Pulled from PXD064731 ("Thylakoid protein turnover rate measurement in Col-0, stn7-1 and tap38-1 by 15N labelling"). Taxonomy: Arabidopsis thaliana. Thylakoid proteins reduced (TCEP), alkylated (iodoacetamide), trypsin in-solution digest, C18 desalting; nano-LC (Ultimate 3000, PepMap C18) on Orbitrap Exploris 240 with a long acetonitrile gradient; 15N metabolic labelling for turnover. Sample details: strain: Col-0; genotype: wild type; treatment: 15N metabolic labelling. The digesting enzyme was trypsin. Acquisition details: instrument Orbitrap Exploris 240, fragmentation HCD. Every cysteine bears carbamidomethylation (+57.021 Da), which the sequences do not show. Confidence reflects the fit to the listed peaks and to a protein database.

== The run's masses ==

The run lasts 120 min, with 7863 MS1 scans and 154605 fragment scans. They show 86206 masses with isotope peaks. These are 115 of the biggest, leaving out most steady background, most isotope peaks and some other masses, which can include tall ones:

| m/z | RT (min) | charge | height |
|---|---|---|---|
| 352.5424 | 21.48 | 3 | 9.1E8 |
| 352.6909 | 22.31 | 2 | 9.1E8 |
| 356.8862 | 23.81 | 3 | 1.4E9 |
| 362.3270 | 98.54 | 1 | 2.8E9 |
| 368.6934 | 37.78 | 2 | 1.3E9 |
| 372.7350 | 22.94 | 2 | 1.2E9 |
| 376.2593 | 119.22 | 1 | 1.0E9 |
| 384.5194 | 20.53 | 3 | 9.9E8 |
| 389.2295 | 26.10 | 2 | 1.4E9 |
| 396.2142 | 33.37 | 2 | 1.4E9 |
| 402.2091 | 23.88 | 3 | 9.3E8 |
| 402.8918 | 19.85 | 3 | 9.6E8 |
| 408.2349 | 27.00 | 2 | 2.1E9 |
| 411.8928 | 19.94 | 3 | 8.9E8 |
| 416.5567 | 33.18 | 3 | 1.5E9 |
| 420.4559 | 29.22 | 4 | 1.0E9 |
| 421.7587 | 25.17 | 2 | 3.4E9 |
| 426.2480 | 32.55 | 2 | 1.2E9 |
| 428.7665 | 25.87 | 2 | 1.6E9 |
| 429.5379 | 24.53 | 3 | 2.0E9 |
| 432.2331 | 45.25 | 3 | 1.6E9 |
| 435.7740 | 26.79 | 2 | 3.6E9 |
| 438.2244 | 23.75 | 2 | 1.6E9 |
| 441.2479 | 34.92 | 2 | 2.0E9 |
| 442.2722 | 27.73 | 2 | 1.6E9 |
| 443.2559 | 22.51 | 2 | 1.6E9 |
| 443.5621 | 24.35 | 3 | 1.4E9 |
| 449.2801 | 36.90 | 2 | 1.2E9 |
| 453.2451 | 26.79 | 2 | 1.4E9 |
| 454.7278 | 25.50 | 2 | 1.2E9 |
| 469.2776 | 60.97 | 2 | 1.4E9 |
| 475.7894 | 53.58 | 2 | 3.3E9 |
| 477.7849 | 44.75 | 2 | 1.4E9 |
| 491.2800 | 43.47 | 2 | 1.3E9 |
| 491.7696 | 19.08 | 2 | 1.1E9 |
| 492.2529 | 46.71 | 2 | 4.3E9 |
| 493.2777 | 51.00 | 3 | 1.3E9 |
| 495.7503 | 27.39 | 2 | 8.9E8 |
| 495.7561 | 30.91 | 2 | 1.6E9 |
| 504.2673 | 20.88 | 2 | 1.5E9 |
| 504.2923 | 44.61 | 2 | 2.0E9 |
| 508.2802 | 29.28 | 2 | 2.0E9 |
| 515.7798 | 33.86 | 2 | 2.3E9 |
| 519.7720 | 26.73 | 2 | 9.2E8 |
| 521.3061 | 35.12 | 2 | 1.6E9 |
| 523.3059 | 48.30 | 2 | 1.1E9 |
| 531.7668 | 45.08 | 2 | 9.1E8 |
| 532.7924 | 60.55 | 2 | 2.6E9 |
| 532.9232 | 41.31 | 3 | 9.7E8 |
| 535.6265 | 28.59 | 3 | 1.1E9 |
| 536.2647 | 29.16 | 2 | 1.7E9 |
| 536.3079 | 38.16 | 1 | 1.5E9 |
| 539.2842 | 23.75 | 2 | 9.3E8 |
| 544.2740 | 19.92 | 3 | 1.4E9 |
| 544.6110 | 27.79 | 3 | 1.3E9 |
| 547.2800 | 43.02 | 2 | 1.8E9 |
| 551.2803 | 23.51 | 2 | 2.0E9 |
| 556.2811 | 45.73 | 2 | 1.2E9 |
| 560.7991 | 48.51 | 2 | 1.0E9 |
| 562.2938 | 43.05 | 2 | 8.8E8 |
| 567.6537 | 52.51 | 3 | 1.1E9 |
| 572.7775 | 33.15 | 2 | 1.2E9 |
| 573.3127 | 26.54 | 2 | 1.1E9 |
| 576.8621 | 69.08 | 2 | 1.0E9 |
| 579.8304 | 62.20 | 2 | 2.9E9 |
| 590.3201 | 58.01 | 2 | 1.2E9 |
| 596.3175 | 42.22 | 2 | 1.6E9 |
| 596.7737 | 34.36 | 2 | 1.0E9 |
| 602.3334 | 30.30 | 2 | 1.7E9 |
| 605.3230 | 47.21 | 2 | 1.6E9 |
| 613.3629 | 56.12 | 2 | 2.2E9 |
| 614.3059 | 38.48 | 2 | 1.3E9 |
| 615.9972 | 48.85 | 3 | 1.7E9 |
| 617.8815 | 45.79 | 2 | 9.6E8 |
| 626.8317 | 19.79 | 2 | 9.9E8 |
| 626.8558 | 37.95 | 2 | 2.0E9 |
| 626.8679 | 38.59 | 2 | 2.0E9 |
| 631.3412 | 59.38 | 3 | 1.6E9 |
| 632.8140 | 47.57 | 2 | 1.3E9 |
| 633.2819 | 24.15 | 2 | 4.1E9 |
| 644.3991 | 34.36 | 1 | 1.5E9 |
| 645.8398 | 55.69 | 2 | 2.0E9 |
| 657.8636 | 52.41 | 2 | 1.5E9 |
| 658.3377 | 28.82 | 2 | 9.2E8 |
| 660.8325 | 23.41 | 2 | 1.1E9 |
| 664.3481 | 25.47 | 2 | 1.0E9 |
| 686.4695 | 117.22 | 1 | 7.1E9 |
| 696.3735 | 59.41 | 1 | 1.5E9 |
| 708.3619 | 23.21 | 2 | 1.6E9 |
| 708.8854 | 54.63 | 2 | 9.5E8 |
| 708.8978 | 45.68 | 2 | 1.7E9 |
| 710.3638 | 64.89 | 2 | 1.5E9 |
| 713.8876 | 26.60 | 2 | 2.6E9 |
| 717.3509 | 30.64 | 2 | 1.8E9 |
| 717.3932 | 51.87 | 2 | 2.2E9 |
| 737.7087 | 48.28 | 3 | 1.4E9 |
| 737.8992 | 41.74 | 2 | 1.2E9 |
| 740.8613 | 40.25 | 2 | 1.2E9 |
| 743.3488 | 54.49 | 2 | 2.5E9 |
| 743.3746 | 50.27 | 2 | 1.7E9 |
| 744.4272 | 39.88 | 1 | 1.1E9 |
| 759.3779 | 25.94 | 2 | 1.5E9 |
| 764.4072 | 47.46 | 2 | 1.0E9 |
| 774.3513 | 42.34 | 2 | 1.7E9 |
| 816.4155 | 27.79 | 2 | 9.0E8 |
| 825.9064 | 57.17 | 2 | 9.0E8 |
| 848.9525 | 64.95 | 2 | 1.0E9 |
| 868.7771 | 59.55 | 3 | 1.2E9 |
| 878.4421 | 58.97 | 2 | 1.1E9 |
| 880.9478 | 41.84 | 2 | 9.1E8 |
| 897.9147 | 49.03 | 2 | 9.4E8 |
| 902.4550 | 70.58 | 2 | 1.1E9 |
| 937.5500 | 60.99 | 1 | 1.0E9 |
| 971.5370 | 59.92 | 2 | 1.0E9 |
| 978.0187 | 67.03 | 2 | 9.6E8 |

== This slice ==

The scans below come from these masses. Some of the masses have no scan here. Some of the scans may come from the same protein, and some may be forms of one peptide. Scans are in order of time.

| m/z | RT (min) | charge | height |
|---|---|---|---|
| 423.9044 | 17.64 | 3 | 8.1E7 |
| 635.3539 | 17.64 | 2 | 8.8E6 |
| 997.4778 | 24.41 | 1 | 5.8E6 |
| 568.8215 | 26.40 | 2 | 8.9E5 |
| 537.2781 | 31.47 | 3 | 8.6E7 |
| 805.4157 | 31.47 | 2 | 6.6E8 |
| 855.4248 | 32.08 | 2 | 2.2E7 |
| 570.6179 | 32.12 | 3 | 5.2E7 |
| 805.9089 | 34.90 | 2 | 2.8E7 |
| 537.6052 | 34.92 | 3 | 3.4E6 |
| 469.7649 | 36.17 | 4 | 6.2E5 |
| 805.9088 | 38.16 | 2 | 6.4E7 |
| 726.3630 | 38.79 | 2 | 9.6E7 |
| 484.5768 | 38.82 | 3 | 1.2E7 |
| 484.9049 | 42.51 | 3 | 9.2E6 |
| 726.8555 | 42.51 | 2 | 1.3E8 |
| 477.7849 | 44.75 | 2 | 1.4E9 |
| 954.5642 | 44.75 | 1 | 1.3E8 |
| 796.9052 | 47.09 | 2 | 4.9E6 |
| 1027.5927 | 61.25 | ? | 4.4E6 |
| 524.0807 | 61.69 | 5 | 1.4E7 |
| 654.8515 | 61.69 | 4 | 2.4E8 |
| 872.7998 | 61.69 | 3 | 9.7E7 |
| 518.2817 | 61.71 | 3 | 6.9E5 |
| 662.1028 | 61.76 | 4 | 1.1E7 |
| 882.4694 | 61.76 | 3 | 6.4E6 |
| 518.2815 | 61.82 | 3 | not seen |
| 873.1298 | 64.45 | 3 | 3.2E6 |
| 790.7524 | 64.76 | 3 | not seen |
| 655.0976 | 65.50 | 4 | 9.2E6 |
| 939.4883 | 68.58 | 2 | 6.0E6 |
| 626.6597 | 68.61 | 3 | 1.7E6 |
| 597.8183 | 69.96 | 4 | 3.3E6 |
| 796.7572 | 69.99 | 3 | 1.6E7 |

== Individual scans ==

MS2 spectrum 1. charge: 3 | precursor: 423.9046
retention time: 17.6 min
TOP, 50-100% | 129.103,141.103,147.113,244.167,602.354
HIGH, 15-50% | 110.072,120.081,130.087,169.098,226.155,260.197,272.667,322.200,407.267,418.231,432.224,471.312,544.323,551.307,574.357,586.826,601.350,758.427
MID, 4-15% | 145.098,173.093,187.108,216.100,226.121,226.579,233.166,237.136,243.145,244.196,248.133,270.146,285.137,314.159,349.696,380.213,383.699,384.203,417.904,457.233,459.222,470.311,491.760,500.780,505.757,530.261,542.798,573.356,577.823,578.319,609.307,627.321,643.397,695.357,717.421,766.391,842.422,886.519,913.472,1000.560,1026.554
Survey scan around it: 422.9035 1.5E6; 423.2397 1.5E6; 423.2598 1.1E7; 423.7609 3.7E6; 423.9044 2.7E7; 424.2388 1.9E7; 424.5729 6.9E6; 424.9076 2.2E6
Peptide candidates: {"PATNKDVHFLK": "99%"}
Labelled peaks: imm. H = 110.072 | imm. F = 120.081 | y1-H2O = 129.103 | y1-NH3 = 130.087 | a2 = 141.103 | internal-AT-CO = 145.098 | y1 = 147.113 | b2 = 169.098 | internal-AT = 173.093 | internal-TN = 216.100 | internal-VH = 237.136 | internal-NK = 243.145 | b5-NH3++ = 248.133 | y2 = 260.197 | b3 = 270.146 | y4++ = 272.667 | internal-HF = 285.137 | b6++ = 314.159 | y5++ = 322.200 | internal-VHF = 384.203 | y3 = 407.267 | parent-H2O+++ = 417.904 | parent-NH3+++ = 418.231 | b8++ = 432.224 | internal-TNKD = 459.222 | y8++ = 500.780 | b9++ = 505.757 | y9-NH3++ = 542.798 | y4 = 544.323 | y9++ = 551.307 | y10-H2O++ = 577.823 | y10-NH3++ = 578.319 | y10++ = 586.826 | b6-H2O = 609.307 | y5 = 643.397 | y6 = 758.427 | y7 = 886.519 | y8 = 1000.560

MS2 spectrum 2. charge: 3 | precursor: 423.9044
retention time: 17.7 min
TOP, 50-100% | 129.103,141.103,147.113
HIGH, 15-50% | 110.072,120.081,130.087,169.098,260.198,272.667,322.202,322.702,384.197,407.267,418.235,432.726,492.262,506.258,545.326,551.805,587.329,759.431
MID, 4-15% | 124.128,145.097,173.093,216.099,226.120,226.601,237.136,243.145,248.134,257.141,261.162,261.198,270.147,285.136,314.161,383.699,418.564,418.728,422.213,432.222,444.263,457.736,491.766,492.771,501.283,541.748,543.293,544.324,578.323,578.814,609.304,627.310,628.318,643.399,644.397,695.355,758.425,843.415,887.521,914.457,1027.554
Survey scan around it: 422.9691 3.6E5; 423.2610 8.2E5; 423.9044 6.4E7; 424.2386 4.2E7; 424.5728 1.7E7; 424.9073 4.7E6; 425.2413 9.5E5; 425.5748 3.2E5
Same precursor as scan 1 and at about the same time. Recurring here: that scan's y1, y2, y3, y4, y4++, y5, y5++ and y6.
Peptide candidates: {"PATNKDVHFLK": "99%"}
Labelled peaks: imm. H = 110.072 | imm. F = 120.081 | y1-H2O = 129.103 | y1-NH3 = 130.087 | a2 = 141.103 | internal-AT-CO = 145.097 | y1 = 147.113 | b2 = 169.098 | internal-AT = 173.093 | internal-TN = 216.099 | internal-VH = 237.136 | internal-NK = 243.145 | b5-NH3++ = 248.134 | internal-HF-CO = 257.141 | y2 = 260.198 | internal-FL = 261.162 | b3 = 270.147 | y4++ = 272.667 | internal-HF = 285.136 | b6++ = 314.161 | y5++ = 322.202 | y3 = 407.267 | parent-NH3+++ = 418.235 | b8++ = 432.222 | y4 = 544.324 | b6-H2O = 609.304 | b6 = 627.310 | y5 = 643.399 | y6 = 758.425

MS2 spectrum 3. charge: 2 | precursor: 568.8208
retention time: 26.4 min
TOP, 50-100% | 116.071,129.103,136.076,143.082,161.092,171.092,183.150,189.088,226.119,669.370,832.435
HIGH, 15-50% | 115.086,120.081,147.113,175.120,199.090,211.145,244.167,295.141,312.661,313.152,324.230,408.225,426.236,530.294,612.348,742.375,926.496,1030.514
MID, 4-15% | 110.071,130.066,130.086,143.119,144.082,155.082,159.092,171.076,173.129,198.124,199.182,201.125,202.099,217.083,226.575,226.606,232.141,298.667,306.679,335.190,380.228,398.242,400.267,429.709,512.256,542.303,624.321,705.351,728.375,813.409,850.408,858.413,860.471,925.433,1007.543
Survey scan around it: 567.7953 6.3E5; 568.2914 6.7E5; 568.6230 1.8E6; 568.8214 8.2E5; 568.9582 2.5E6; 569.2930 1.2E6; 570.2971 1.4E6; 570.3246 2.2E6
Peptide candidates: {"PILAPDPATNK": "85%"}
Labelled peaks: y1-H2O = 129.103 | y1-NH3 = 130.086 | y1 = 147.113 | a2 = 183.150 | b2 = 211.145 | b3 = 324.230 | y5 = 530.294 | y7 = 742.375 | y8 = 813.409 | y9 = 926.496

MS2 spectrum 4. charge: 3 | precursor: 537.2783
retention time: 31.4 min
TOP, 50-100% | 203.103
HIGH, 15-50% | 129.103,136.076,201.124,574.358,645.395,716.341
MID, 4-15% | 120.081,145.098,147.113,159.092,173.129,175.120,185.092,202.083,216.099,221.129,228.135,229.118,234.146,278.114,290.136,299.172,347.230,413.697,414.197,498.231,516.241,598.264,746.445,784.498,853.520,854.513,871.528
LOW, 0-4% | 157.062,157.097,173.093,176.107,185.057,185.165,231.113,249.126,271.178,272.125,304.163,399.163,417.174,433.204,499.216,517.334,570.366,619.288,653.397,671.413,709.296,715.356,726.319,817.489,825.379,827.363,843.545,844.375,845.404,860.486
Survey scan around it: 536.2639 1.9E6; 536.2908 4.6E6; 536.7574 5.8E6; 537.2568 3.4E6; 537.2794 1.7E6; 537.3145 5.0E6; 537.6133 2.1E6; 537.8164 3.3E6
Peptide candidates: {"SNNTVYNATAGGIISK": "99%"}
Labelled peaks: y1-H2O = 129.103 | imm. Y = 136.076 | y1 = 147.113 | b2-NH3 = 185.057 | b2 = 202.083 | internal-GGI = 228.135 | y2 = 234.146 | internal-AGGI = 299.172 | y3 = 347.230 | b4-H2O = 399.163 | b4 = 417.174 | b5-H2O = 498.231 | b5-NH3 = 499.216 | b5 = 516.241 | y5 = 517.334 | y6 = 574.358 | y7 = 645.395 | y8 = 746.445

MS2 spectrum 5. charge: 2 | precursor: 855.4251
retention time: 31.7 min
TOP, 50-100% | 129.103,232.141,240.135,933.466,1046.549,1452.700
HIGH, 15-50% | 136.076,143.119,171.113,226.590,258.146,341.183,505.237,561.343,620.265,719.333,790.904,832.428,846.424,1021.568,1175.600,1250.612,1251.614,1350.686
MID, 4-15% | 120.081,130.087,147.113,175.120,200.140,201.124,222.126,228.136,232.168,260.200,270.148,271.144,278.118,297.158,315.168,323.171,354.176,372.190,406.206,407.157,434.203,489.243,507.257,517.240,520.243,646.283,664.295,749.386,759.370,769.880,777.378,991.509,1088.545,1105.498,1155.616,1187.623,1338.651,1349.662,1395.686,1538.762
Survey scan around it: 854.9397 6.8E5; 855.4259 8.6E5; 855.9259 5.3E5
Peptide candidates: {"EKGGYEITIVDASN[+0.9840]GR": "98%"}
Labelled peaks: imm. Y = 136.076 | y1 = 175.120 | y2 = 232.141 | b2-H2O = 240.135 | b2 = 258.146 | b3-H2O = 297.158 | b3 = 315.168 | b4-H2O = 354.176 | b4 = 372.190 | internal-GGYE = 407.157 | y4 = 434.203 | y5 = 505.237 | b5-H2O = 517.240 | y6 = 620.265 | b6-H2O = 646.283 | b6 = 664.295 | y7 = 719.333 | a7 = 749.386 | b7-H2O = 759.370 | b7 = 777.378 | y15++ = 790.904 | y8 = 832.428 | parent-H2O++ = 846.424 | y9 = 933.466 | b9 = 991.509 | y10 = 1046.549 | y11 = 1175.600 | y12 = 1338.651 | y13 = 1395.686 | y14 = 1452.700

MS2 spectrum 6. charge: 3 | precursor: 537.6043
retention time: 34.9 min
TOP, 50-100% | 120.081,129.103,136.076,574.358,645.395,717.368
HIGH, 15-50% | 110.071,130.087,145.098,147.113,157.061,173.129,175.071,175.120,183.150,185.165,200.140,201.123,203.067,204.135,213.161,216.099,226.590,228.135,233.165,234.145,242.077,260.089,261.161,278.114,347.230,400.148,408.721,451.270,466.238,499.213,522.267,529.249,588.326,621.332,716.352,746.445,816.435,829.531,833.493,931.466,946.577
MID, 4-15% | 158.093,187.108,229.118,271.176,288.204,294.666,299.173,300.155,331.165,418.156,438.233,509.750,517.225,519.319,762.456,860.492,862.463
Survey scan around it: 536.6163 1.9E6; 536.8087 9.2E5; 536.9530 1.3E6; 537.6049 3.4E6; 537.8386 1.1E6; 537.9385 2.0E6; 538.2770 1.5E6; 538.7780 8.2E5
Relative to scan 4, the neutral mass is about 0.98 Da heavier. Shared peaks include scan 4's y1, y2, y3, y6, y7 and y8. Shifted by that mass: that scan's b2 to 203.067, b4 to 418.156, b5 to 517.225.
Peptide candidates: {"SN[+0.9840]NTVYNATAGGIISK": "95%"}
Labelled peaks: y1-H2O = 129.103 | y1-NH3 = 130.087 | imm. Y = 136.076 | y1 = 147.113 | a2 = 175.071 | b2 = 203.067 | internal-GGI = 228.135 | y2 = 234.145 | internal-AGGI = 299.173 | y3 = 347.230 | b4-H2O = 400.148 | b4 = 418.156 | b5-H2O = 499.213 | b5 = 517.225 | y6 = 574.358 | y12-H2O++ = 588.326 | y7 = 645.395 | y8 = 746.445

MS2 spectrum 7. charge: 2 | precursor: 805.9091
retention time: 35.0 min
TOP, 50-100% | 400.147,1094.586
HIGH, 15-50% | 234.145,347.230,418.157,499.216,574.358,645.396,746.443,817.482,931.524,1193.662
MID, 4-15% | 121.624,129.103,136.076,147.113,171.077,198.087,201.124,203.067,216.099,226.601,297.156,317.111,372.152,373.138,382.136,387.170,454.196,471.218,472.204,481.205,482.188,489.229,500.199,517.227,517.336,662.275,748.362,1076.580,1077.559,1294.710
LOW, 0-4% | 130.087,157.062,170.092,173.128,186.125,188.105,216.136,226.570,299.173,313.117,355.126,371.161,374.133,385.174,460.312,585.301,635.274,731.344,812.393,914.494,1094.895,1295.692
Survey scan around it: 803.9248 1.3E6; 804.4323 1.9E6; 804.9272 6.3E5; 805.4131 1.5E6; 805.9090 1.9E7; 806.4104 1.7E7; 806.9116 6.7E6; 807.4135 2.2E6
Same neutral mass as scan 6, in a different charge state and at about the same time. The peaks in common include scan 6's b4, b5, y1, y2, y3, y6, y7 and y8.
Peptide candidates: {"SN[+0.9840]NTVYNATAGGIISK": "98%"}
Labelled peaks: y1-H2O = 129.103 | y1-NH3 = 130.087 | imm. Y = 136.076 | y1 = 147.113 | internal-TV-CO = 173.128 | internal-NT-CO = 188.105 | internal-NT-H2O = 198.087 | internal-TV = 201.124 | b2 = 203.067 | internal-NT = 216.099 | y2-H2O = 216.136 | y2 = 234.145 | internal-AGGI = 299.173 | b3 = 317.111 | y3 = 347.230 | b4-H2O = 400.147 | b4 = 418.157 | y4 = 460.312 | a5 = 489.229 | b5-H2O = 499.216 | b5-NH3 = 500.199 | b5 = 517.227 | y5 = 517.336 | y6 = 574.358 | y7 = 645.396 | b6-H2O = 662.275 | y8 = 746.443 | y9 = 817.482 | y10-NH3 = 914.494 | y10 = 931.524 | y11-H2O = 1076.580 | y11-NH3 = 1077.559 | y11 = 1094.586 | y12 = 1193.662 | y13 = 1294.710

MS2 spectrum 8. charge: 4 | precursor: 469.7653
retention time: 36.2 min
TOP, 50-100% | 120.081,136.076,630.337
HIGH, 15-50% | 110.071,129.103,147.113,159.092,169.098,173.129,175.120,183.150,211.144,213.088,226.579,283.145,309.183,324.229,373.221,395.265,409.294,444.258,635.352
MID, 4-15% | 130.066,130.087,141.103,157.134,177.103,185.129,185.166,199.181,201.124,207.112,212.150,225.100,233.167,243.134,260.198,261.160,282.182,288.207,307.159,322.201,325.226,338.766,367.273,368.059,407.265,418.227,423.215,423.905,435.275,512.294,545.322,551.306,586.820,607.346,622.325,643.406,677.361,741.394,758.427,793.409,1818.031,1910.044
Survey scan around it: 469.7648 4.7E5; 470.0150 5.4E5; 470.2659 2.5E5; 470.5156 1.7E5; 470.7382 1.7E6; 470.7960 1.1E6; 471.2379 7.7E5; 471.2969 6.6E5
Relative to scan 1, this peptide measures about 606.34 Da heavier. The peaks in common include scan 1's y1, y2, y3, y5++, y6, y9++ and y10++.
Peptide candidates: {"PILAPDPATNKDVHFLK": "99%"}
Labelled peaks: imm. H = 110.071 | imm. F = 120.081 | y1-H2O = 129.103 | y1-NH3 = 130.087 | y1 = 147.113 | a2 = 183.150 | b2 = 211.144 | y2 = 260.198 | internal-LAP = 282.182 | y5++ = 322.201 | b3 = 324.229 | a4 = 367.273 | b4 = 395.265 | y3 = 407.265 | y11+++ = 423.905 | y9++ = 551.306 | y10++ = 586.820 | b6 = 607.346 | y11++ = 635.352 | y13++ = 741.394 | y6 = 758.427

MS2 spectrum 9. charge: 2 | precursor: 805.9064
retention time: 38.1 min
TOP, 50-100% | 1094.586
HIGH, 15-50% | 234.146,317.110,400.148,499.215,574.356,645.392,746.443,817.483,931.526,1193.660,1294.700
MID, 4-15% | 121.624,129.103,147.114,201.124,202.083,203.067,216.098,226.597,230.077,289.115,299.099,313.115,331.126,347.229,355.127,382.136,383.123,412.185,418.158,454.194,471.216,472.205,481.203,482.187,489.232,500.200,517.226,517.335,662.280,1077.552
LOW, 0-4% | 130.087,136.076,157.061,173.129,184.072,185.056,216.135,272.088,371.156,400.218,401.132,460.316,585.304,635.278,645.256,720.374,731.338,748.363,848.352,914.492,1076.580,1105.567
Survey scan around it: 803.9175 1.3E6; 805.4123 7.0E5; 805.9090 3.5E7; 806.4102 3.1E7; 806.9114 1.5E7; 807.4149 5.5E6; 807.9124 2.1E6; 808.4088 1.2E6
The same precursor as scan 7, but 3 min later. A modification may sit on another residue here, which would move the fragments between the two sites. The peaks in common include that scan's y6, y7, y8, y9, y10, y11, y12 and y13.
Peptide candidates: {"SNN[+0.9840]TVYNATAGGIISK": "55%", "SN[+0.9840]NTVYNATAGGIISK": "45%"}
Labelled peaks for the first candidate: y1-H2O = 129.103 | y1-NH3 = 130.087 | imm. Y = 136.076 | y1 = 147.114 | internal-TV-CO = 173.129 | b2-H2O = 184.072 | b2-NH3 = 185.056 | internal-TV = 201.124 | b2 = 202.083 | y2-H2O = 216.135 | internal-NN[+0.9840] = 230.077 | y2 = 234.146 | a3 = 289.115 | b3-H2O = 299.099 | internal-NN[+0.9840]T-H2O = 313.115 | b3 = 317.110 | internal-NN[+0.9840]T = 331.126 | y3 = 347.229 | b4-H2O = 400.148 | b4-NH3 = 401.132 | b4 = 418.158 | y4 = 460.316 | a5 = 489.232 | b5-H2O = 499.215 | b5-NH3 = 500.200 | b5 = 517.226 | y5 = 517.335 | y6 = 574.356 | y7 = 645.392 | b6-H2O = 662.280 | y8 = 746.443 | y9 = 817.483 | b8-NH3 = 848.352 | y10-NH3 = 914.492 | y10 = 931.526 | y11-H2O = 1076.580 | y11-NH3 = 1077.552 | y11 = 1094.586 | y12 = 1193.660 | y13 = 1294.700

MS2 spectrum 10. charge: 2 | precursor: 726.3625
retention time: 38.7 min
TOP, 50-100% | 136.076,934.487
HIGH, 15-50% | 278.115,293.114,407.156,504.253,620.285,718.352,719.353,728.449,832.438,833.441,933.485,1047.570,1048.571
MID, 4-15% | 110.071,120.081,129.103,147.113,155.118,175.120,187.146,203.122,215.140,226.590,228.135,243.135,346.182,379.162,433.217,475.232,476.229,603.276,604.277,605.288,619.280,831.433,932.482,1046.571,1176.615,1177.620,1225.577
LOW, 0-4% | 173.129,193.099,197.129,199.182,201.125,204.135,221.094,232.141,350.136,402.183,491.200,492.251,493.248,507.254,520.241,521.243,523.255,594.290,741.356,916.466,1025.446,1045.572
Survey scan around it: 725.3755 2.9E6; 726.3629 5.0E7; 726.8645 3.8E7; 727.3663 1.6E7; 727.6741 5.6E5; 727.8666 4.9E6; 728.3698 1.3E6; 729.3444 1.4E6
Peptide candidates: {"GGYEITIVDASNGR": "99%"}
Labelled peaks: imm. Y = 136.076 | y1 = 175.120 | y2 = 232.141 | b3 = 278.115 | y3 = 346.182 | internal-GYE = 350.136 | a4 = 379.162 | b4 = 407.156 | y4 = 433.217 | y5 = 504.253 | b5 = 520.241 | b6-H2O = 603.276 | y6 = 619.280 | y7 = 718.352 | y8 = 831.433 | b8 = 833.441 | y9 = 932.482 | y10 = 1045.572

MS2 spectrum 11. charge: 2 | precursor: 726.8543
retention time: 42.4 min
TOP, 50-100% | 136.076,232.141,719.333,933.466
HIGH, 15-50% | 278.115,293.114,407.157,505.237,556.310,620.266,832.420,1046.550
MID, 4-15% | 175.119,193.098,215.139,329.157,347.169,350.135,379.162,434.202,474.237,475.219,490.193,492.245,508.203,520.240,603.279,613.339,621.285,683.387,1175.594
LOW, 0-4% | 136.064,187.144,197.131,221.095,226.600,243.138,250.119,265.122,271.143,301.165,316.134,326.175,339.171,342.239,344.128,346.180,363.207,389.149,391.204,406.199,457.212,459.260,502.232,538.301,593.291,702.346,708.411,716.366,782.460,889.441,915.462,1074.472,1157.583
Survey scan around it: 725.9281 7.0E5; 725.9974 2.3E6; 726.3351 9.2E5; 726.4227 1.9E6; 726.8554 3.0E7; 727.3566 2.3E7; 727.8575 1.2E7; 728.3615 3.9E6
Against scan 10, this peptide measures about 0.98 Da heavier. The peaks in common include that scan's b3, b4, b5, y1 and y2. Moved by the same mass: scan 10's y3 to 347.169, y4 to 434.202, y5 to 505.237, y6 to 620.266, y7 to 719.333.
Peptide candidates: {"GGYEITIVDASN[+0.9840]GR": "99%"}
Labelled peaks: imm. Y = 136.076 | y1 = 175.119 | internal-IT-CO = 187.144 | internal-GY-CO = 193.098 | internal-IT-H2O = 197.131 | internal-IT = 215.139 | internal-GY = 221.095 | y2 = 232.141 | a3 = 250.119 | b3 = 278.115 | internal-YE = 293.114 | y3-H2O = 329.157 | y3 = 347.169 | internal-GYE = 350.135 | a4 = 379.162 | b4-H2O = 389.149 | internal-YEI = 406.199 | b4 = 407.157 | y4 = 434.202 | a5 = 492.245 | b5-H2O = 502.232 | y5 = 505.237 | b5 = 520.240 | a6 = 593.291 | b6-H2O = 603.279 | y6 = 620.266 | b6 = 621.285 | b7-H2O = 716.366 | y7 = 719.333 | y8 = 832.420 | y9-H2O = 915.462 | y9 = 933.466 | y10 = 1046.550 | y11-H2O = 1157.583 | y11 = 1175.594

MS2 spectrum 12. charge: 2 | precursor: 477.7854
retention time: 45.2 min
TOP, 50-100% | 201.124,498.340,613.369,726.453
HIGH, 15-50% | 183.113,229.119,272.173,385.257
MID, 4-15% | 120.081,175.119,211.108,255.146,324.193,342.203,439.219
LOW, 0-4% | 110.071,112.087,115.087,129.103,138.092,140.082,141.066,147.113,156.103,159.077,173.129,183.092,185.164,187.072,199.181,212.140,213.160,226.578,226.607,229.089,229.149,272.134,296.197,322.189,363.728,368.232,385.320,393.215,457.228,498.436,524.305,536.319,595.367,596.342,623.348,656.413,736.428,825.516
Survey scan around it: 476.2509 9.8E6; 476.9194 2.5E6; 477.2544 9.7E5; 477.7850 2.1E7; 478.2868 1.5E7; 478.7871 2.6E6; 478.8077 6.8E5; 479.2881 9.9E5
Peptide candidates: {"EVIDIIPR": "99%"}
Labelled peaks: imm. R-NH3 = 112.087 | y1 = 175.119 | internal-VI-CO = 185.164 | a2 = 201.124 | b2-H2O = 211.108 | internal-VI = 213.160 | b2 = 229.119 | y2-NH3 = 255.146 | y2 = 272.173 | b3-H2O = 324.193 | b3 = 342.203 | y6++ = 363.728 | y3-NH3 = 368.232 | y3 = 385.257 | b4-H2O = 439.219 | b4 = 457.228 | y4 = 498.340 | y5-NH3 = 596.342 | y5 = 613.369 | y6 = 726.453 | y7 = 825.516

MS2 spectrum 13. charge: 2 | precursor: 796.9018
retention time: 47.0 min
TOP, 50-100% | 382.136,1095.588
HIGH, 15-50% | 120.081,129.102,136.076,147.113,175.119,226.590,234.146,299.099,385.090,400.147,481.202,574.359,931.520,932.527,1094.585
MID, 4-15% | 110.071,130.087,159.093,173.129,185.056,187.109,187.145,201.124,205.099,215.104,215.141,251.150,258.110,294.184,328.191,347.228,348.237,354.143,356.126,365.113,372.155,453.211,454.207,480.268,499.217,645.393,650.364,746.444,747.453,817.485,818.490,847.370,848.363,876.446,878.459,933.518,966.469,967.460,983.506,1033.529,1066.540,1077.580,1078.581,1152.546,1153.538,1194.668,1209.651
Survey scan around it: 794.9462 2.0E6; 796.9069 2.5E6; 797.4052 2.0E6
Relative to scan 4, this peptide measures about 17.02 Da lighter. The peaks in common include scan 4's y1, y2, y3, y6, y7 and y8. Shifted by that mass: scan 4's b2 to 185.056, b4 to 400.147, b5 to 499.217.
Peptide candidates: {"SN[-17.0265]NTVYNATAGGIISK": "60%", "SNN[-17.0265]TVYNATAGGIISK": "15%"}
Labelled peaks for the first candidate: y1-H2O = 129.102 | y1-NH3 = 130.087 | imm. Y = 136.076 | y1 = 147.113 | internal-TV-CO = 173.129 | b2 = 185.056 | internal-TV = 201.124 | y2 = 234.146 | b3 = 299.099 | y3 = 347.228 | a4 = 372.155 | b4-H2O = 382.136 | b4 = 400.147 | b5-H2O = 481.202 | b5 = 499.217 | y6 = 574.359 | y7 = 645.393 | y8 = 746.444 | y9 = 817.485 | b8 = 847.370 | y10 = 931.520 | y11 = 1094.585

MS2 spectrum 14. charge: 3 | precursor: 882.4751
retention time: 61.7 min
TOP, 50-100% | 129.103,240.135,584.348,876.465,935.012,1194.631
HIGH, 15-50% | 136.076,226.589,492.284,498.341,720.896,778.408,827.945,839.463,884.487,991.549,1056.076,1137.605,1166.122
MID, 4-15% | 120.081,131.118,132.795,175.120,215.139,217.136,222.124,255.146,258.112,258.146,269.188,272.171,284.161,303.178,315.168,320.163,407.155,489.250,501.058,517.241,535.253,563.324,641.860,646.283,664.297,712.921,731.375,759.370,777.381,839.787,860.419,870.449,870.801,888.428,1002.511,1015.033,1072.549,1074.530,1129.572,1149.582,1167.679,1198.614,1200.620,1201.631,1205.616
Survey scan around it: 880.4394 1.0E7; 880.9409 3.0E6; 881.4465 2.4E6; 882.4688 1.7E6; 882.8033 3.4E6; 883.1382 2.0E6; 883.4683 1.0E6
Relative to scan 5, the neutral mass is about 935.57 Da heavier. The peaks in common include that scan's b2, b3, b6, b7 and y1.
Peptide candidates: {"EKGGYEITIVDASN[+0.9840]GREVIDIIPR": "99%"}
Labelled peaks: imm. Y = 136.076 | y1 = 175.120 | internal-IT = 215.139 | b2-H2O = 240.135 | y2-NH3 = 255.146 | b2 = 258.146 | y2 = 272.171 | b3 = 315.168 | internal-GGYE = 407.155 | y4 = 498.341 | b5-H2O = 517.241 | b5 = 535.253 | y10++ = 584.348 | y11++ = 641.860 | b6-H2O = 646.283 | b6 = 664.297 | y13++ = 720.896 | b7-H2O = 759.370 | b7 = 777.381 | y14++ = 778.408 | y15++ = 827.945 | b8-H2O = 860.419 | parent-H2O+++ = 876.465 | y16++ = 884.487 | y17++ = 935.012 | y18++ = 991.549 | y19++ = 1056.076 | b20++ = 1074.530 | y20++ = 1137.605 | y21++ = 1166.122 | y10 = 1167.679 | y22++ = 1194.631 | b11 = 1205.616

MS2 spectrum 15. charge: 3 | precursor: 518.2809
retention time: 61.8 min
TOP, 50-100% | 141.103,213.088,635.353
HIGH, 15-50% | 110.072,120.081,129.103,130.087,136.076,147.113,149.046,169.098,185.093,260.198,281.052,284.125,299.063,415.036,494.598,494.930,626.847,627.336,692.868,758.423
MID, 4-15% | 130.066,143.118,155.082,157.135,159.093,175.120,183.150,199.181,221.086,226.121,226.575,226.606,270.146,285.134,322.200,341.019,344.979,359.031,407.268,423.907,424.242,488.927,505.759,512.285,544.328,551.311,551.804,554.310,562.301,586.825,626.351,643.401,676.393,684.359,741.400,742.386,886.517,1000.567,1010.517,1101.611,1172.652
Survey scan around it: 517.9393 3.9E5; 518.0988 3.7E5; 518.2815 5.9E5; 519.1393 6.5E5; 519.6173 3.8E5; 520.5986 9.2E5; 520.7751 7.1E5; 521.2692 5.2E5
Compared with scan 1, this peptide measures about 283.13 Da heavier. Shared peaks include that scan's y4, y5, y5++, y6, y7, y8, y9++ and y10++.
Peptide candidates: {"APDPATNKDVHFLK": "99%"}
Labelled peaks: imm. H = 110.072 | imm. F = 120.081 | y1-H2O = 129.103 | y1-NH3 = 130.087 | a2 = 141.103 | y1 = 147.113 | b2 = 169.098 | internal-PD-CO = 185.093 | internal-PD = 213.088 | y2 = 260.198 | internal-PAT = 270.146 | b3 = 284.125 | internal-HF = 285.134 | y5++ = 322.200 | y3 = 407.268 | y11+++ = 423.907 | y11+++ M+1 = 424.242 | y13+++ = 494.598 | y13+++ M+1 = 494.930 | internal-PATNK = 512.285 | y4 = 544.328 | y9++ = 551.311 | y10++ = 586.825 | y11-H2O++ = 626.351 | y11-NH3++ = 626.847 | y11++ = 635.353 | y5 = 643.401 | y12-NH3++ = 684.359 | y12++ = 692.868 | y13++ = 741.400 | y6 = 758.423 | y7 = 886.517 | y8 = 1000.567 | y9 = 1101.611 | y10 = 1172.652

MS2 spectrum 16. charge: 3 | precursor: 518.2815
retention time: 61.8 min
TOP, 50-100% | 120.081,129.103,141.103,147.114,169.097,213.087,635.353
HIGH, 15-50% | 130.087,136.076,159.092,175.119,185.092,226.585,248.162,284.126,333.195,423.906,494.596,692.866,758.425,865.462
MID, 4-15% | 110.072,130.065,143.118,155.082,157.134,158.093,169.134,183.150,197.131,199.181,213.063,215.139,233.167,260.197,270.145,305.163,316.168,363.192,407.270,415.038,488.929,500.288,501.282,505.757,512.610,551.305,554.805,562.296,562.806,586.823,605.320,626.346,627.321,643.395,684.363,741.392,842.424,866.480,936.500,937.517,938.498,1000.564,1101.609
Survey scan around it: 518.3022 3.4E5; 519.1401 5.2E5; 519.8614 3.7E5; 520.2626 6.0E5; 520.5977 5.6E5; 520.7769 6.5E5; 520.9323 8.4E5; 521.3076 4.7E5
The same precursor as scan 15 and at about the same time. Shared peaks include that scan's y9, y9++, y10++, y11++, y11+++, y12++, y13++ and y13+++.
Peptide candidates: {"APDPATNKDVHFLK": "99%"}
Labelled peaks: imm. H = 110.072 | imm. F = 120.081 | y1-H2O = 129.103 | y1-NH3 = 130.087 | a2 = 141.103 | y1 = 147.114 | b2 = 169.097 | internal-PD-CO = 185.092 | internal-PD = 213.087 | y2 = 260.197 | internal-PAT = 270.145 | b3 = 284.126 | y3 = 407.270 | y11+++ = 423.906 | y13+++ = 494.596 | y9++ = 551.305 | y10++ = 586.823 | y11-H2O++ = 626.346 | y11++ = 635.353 | y5 = 643.395 | y12-NH3++ = 684.363 | y12++ = 692.866 | y13++ = 741.392 | y6 = 758.425 | y8 = 1000.564 | y9 = 1101.609

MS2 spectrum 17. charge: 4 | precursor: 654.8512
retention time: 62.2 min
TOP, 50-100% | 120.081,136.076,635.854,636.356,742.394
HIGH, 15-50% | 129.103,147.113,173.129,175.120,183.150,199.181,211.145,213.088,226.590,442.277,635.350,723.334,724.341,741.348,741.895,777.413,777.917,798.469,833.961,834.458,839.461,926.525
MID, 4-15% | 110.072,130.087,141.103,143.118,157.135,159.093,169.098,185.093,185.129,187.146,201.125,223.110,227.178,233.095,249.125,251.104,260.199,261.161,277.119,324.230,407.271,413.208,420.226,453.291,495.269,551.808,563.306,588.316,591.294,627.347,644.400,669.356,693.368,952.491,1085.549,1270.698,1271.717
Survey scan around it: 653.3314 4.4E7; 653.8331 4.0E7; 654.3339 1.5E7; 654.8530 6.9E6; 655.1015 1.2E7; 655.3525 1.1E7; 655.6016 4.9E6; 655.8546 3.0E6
Compared with scan 8, this peptide measures about 740.34 Da heavier. Recurring here: scan 8's y1, y2, y3 and y11++.
Peptide candidates: {"YSEITFPILAPDPATNKDVHFLK": "90%"}
Labelled peaks: imm. H = 110.072 | imm. F = 120.081 | y1-H2O = 129.103 | y1-NH3 = 130.087 | imm. Y = 136.076 | y1 = 147.113 | a2 = 223.110 | b2-H2O = 233.095 | b2 = 251.104 | y2 = 260.199 | internal-PIL = 324.230 | y3 = 407.271 | y11++ = 635.350 | b6-H2O = 723.334 | b6 = 741.348

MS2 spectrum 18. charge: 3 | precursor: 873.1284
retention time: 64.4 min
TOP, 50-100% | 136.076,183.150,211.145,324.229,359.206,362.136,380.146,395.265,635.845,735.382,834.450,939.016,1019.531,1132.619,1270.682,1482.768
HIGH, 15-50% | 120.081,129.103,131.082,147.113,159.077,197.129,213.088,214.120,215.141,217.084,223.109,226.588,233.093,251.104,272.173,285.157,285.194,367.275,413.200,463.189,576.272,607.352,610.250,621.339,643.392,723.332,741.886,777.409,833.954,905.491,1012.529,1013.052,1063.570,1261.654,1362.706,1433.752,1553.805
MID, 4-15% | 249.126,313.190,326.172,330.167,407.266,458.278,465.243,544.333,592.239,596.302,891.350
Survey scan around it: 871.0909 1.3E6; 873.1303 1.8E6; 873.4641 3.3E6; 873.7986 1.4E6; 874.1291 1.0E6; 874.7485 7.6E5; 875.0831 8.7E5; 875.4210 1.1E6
Compared with scan 17, this peptide measures about 0.99 Da heavier. Shared peaks include scan 17's b2, y1 and y3. Moved by the same mass, divided by the ion's charge: scan 17's y11++ to 635.845.
Peptide candidates: {"YSEITFPILAPDPATN[+0.9840]KDVHFLK": "80%"}
Labelled peaks: imm. F = 120.081 | y1-H2O = 129.103 | imm. Y = 136.076 | y1 = 147.113 | internal-PI-CO = 183.150 | internal-IT-H2O = 197.129 | internal-PI = 211.145 | internal-PD = 213.088 | internal-IT = 215.141 | internal-SE = 217.084 | a2 = 223.109 | b2-H2O = 233.093 | internal-TF = 249.126 | b2 = 251.104 | internal-PIL = 324.229 | internal-SEI = 330.167 | b3-H2O = 362.136 | b3 = 380.146 | internal-PILA = 395.265 | y3 = 407.266 | y4 = 544.333 | b5-H2O = 576.272 | internal-PILAPD = 607.352 | y11++ = 635.845 | y5 = 643.392 | b6-H2O = 723.332 | y13++ = 741.886 | y14++ = 777.409 | y15++ = 833.954 | y17++ = 939.016 | y11 = 1270.682 | y13 = 1482.768 | y14 = 1553.805

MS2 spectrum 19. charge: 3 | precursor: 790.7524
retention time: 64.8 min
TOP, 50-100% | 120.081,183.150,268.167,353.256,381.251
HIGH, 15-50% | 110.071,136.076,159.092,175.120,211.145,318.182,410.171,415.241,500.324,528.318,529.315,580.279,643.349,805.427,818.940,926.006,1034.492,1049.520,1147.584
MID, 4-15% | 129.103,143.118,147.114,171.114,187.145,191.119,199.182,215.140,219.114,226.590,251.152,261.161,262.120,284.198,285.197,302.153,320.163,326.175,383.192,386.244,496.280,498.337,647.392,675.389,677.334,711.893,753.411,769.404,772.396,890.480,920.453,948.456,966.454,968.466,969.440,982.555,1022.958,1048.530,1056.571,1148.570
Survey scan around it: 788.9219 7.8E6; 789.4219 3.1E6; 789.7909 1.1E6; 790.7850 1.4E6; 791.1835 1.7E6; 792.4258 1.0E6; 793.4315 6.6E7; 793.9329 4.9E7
Peptide candidates: {"GGYEITIVDASN[-17.0265]GREVIDIIPR": "35%"}
Labelled peaks: imm. Y = 136.076 | y1 = 175.120 | y4 = 498.337 | y13++ = 711.893 | y14++ = 769.404 | y15++ = 818.940 | y17++ = 926.006 | y18++ = 982.555

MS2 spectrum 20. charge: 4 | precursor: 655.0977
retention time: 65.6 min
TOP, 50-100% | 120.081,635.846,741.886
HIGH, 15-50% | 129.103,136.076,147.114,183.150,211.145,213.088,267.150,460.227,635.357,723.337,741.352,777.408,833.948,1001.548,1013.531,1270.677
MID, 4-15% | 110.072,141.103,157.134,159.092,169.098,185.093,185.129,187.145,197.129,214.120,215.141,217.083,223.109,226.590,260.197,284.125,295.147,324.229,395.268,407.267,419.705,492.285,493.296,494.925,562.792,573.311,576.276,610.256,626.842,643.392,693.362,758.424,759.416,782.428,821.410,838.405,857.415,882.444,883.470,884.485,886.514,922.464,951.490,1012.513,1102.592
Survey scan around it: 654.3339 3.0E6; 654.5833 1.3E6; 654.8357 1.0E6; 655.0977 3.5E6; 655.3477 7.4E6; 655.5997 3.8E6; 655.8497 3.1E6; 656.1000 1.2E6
Against scan 17, the neutral mass is about 0.99 Da heavier. Recurring here: scan 17's b6, y1, y2 and y3. Moved by the same mass, divided by the ion's charge: scan 17's y11++ to 635.846.
Peptide candidates: {"YSEITFPILAPDPATN[+0.9840]KDVHFLK": "99%"}
Labelled peaks: imm. H = 110.072 | imm. F = 120.081 | y1-H2O = 129.103 | imm. Y = 136.076 | internal-AP-CO = 141.103 | y1 = 147.114 | internal-LA-CO = 157.134 | internal-AP = 169.098 | internal-PI-CO = 183.150 | internal-PD-CO = 185.093 | internal-LA = 185.129 | internal-IT-CO = 187.145 | internal-IT-H2O = 197.129 | internal-PI = 211.145 | internal-PD = 213.088 | internal-IT = 215.141 | internal-SE = 217.083 | a2 = 223.109 | y2 = 260.197 | internal-APD = 284.125 | internal-PIL = 324.229 | internal-PILA = 395.268 | y3 = 407.267 | y13+++ = 494.925 | b5-H2O = 576.276 | y11-H2O++ = 626.842 | y11++ = 635.846 | y5 = 643.392 | y12++ = 693.362 | b6-H2O = 723.337 | b6 = 741.352 | y13++ = 741.886 | y6 = 758.424 | y14++ = 777.408 | y15++ = 833.948 | b7 = 838.405 | y7 = 886.514 | b8 = 951.490 | y8 = 1001.548 | y9 = 1102.592 | y11 = 1270.677

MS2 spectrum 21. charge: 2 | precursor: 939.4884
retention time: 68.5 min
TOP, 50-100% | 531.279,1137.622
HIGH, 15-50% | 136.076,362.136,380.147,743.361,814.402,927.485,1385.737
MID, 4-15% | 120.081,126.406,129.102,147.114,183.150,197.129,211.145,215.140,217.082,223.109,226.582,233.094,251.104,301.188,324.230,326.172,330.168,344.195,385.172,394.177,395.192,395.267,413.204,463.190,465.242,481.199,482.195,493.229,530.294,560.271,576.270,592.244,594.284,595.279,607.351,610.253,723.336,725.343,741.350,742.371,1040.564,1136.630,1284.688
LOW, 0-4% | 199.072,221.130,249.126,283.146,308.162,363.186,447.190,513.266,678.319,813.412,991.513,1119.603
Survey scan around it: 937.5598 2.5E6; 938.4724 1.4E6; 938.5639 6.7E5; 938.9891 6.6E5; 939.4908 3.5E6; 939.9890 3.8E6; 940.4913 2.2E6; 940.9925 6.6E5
Compared with scan 20, this peptide measures about 739.40 Da lighter. Shared peaks include scan 20's b6 and y1. Moved by the same mass: that scan's y9 to 363.186 (y3 here), y11 to 531.279 (y5 here).
Peptide candidates: {"YSEITFPILAPDPATN[+0.9840]K": "95%"}
Labelled peaks: imm. F = 120.081 | y1-H2O = 129.102 | imm. Y = 136.076 | y1 = 147.114 | internal-PI-CO = 183.150 | internal-IT-H2O = 197.129 | internal-SE-H2O = 199.072 | internal-PI = 211.145 | internal-IT = 215.140 | internal-SE = 217.082 | internal-TF-CO = 221.130 | a2 = 223.109 | b2-H2O = 233.094 | internal-TF = 249.126 | b2 = 251.104 | internal-PIL = 324.230 | internal-SEI = 330.168 | b3-H2O = 362.136 | y3 = 363.186 | b3 = 380.147 | internal-DPAT = 385.172 | internal-PILA = 395.267 | b4 = 493.229 | y5-H2O = 513.266 | y5 = 531.279 | b5-H2O = 576.270 | b5 = 594.284 | internal-PILAPD = 607.351 | b6-H2O = 723.336 | y7-H2O = 725.343 | b6 = 741.350 | y7 = 743.361 | y8 = 814.402 | y9 = 927.485 | y10 = 1040.564 | y11-H2O = 1119.603 | y11 = 1137.622 | y12 = 1284.688 | y13 = 1385.737

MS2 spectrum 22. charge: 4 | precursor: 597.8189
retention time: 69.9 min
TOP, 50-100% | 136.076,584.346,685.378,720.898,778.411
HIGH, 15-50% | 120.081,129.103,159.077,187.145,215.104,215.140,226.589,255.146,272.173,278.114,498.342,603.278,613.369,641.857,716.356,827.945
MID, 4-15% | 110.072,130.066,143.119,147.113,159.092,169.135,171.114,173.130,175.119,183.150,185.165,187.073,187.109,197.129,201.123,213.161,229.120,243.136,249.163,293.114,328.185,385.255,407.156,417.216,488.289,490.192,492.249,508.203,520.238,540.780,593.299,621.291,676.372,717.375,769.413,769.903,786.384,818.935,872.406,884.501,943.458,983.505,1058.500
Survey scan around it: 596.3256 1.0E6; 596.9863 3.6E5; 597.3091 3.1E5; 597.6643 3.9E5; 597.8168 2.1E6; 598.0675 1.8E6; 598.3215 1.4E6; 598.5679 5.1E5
Relative to scan 14, the neutral mass is about 257.16 Da lighter. Shared peaks include that scan's y1, y2, y4, y10++, y11++, y13++, y14++ and y15++.
Peptide candidates: {"GGYEITIVDASN[+0.9840]GREVIDIIPR": "99%"}
Labelled peaks: imm. Y = 136.076 | internal-AS = 159.077 | y1 = 175.119 | internal-IV-CO = 185.165 | internal-DA = 187.073 | internal-VD-CO = 187.109 | internal-IT-CO = 187.145 | internal-IT-H2O = 197.129 | internal-EV-CO = 201.123 | internal-IV = 213.161 | internal-VD = 215.104 | internal-IT = 215.140 | internal-EV = 229.120 | internal-EI = 243.136 | y2-NH3 = 255.146 | y2 = 272.173 | b3 = 278.114 | internal-YE = 293.114 | internal-IVD = 328.185 | y3 = 385.255 | b4 = 407.156 | a5 = 492.249 | y4 = 498.342 | b5 = 520.238 | y10++ = 584.346 | a6 = 593.299 | b6-H2O = 603.278 | y5 = 613.369 | b6 = 621.291 | y11++ = 641.857 | y12-H2O++ = 676.372 | y12++ = 685.378 | b7-H2O = 716.356 | y13++ = 720.898 | y14-H2O++ = 769.413 | y14-NH3++ = 769.903 | y14++ = 778.411 | y15-H2O++ = 818.935 | y15++ = 827.945

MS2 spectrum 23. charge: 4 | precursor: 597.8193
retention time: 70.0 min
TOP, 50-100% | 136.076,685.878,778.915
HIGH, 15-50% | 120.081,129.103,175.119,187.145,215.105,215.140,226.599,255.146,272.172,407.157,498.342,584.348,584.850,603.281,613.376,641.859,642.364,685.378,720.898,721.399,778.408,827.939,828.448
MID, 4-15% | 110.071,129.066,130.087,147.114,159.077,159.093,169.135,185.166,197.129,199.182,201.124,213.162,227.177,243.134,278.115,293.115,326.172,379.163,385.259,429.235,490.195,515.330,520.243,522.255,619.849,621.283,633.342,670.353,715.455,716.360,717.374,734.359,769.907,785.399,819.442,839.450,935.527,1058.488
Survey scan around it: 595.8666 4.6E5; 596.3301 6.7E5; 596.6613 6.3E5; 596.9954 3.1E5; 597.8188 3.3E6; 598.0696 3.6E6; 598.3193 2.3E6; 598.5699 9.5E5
Same precursor as scan 22 and at about the same time. Recurring here: that scan's y4, y5, y10++, y11++, y12++, y13++, y14++ and y15++.
Peptide candidates: {"GGYEITIVDASN[+0.9840]GREVIDIIPR": "98%"}
Labelled peaks: imm. Y = 136.076 | internal-AS = 159.077 | y1 = 175.119 | internal-IV-CO = 185.166 | internal-IT-CO = 187.145 | internal-IT-H2O = 197.129 | internal-II-CO = 199.182 | internal-IV = 213.162 | internal-VD = 215.105 | internal-IT = 215.140 | internal-II = 227.177 | internal-EI = 243.134 | y2-NH3 = 255.146 | y2 = 272.172 | b3 = 278.115 | internal-YE = 293.115 | a4 = 379.163 | y3 = 385.259 | b4 = 407.157 | internal-TIVD = 429.235 | y4 = 498.342 | b5 = 520.243 | y10++ = 584.348 | y10++ M+1 = 584.850 | b6-H2O = 603.281 | y5 = 613.376 | b6 = 621.283 | y11-NH3++ = 633.342 | y11++ = 641.859 | y11++ M+1 = 642.364 | y12++ = 685.378 | y12++ M+1 = 685.878 | b7-H2O = 716.360 | y13++ = 720.898 | y13++ M+1 = 721.399 | y14-NH3++ = 769.907 | y14++ = 778.408 | y15-NH3++ = 819.442 | y15++ = 827.939 | y15++ M+1 = 828.448

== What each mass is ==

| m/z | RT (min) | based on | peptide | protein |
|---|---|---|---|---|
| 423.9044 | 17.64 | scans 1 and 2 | PATNKDVHFLK | petA |
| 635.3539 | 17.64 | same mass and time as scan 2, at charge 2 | PATNKDVHFLK | petA |
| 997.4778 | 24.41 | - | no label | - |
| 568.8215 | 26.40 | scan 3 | PILAPDPATNK | petA |
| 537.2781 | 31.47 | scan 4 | SNNTVYNATAGGIISK | petA |
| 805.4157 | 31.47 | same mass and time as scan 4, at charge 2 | SNNTVYNATAGGIISK | petA |
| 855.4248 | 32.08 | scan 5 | EKGGYEITIVDASN[+0.9840]GR | petA |
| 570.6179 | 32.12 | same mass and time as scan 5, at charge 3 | EKGGYEITIVDASN[+0.9840]GR | petA |
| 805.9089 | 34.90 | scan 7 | SN[+0.9840]NTVYNATAGGIISK | petA |
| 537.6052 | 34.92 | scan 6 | SN[+0.9840]NTVYNATAGGIISK | petA |
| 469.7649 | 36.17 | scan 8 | PILAPDPATNKDVHFLK | petA |
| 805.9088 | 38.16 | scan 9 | SNN[+0.9840]TVYNATAGGIISK (site uncertain) | petA |
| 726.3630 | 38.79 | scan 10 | GGYEITIVDASNGR | petA |
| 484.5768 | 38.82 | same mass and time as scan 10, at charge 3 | GGYEITIVDASNGR | petA |
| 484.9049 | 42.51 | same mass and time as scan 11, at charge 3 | GGYEITIVDASN[+0.9840]GR | petA |
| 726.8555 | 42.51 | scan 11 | GGYEITIVDASN[+0.9840]GR | petA |
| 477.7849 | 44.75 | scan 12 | EVIDIIPR | petA |
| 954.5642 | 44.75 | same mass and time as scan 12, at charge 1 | EVIDIIPR | petA |
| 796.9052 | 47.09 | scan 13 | SN[-17.0265]NTVYNATAGGIISK (uncertain) | petA, if the peptide is right |
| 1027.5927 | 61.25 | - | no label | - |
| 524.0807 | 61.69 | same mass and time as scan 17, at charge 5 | YSEITFPILAPDPATNKDVHFLK | petA |
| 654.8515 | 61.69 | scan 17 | YSEITFPILAPDPATNKDVHFLK | petA |
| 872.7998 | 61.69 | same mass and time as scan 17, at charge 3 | YSEITFPILAPDPATNKDVHFLK | petA |
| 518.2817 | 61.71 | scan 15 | APDPATNKDVHFLK | petA |
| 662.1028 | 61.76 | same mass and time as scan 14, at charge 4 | EKGGYEITIVDASN[+0.9840]GREVIDIIPR | petA |
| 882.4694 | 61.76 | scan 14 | EKGGYEITIVDASN[+0.9840]GREVIDIIPR | petA |
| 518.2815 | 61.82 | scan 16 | APDPATNKDVHFLK | petA |
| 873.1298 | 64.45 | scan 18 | YSEITFPILAPDPATN[+0.9840]KDVHFLK (uncertain) | petA, if the peptide is right |
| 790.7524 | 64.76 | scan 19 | GGYEITIVDASN[-17.0265]GREVIDIIPR (only a guess) | petA, if the peptide is right |
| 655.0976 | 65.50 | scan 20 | YSEITFPILAPDPATN[+0.9840]KDVHFLK | petA |
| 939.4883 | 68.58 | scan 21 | YSEITFPILAPDPATN[+0.9840]K | petA |
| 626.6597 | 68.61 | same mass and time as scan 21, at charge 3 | YSEITFPILAPDPATN[+0.9840]K | petA |
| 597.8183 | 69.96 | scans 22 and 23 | GGYEITIVDASN[+0.9840]GREVIDIIPR | petA |
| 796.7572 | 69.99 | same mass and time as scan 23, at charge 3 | GGYEITIVDASN[+0.9840]GREVIDIIPR | petA |

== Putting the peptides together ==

- Scans 1, 2, 3, 4, 5, 6, 7, 8, 9, 10, 11, 12, 14, 15, 16, 17, 20, 21, 22 and 23: 12 peptides of Cytochrome f (petA, P56771). These scans cover residues 158-180, 201-216 and 221-244 of its 320 residues. Scans 13, 18 and 19 may belong here too.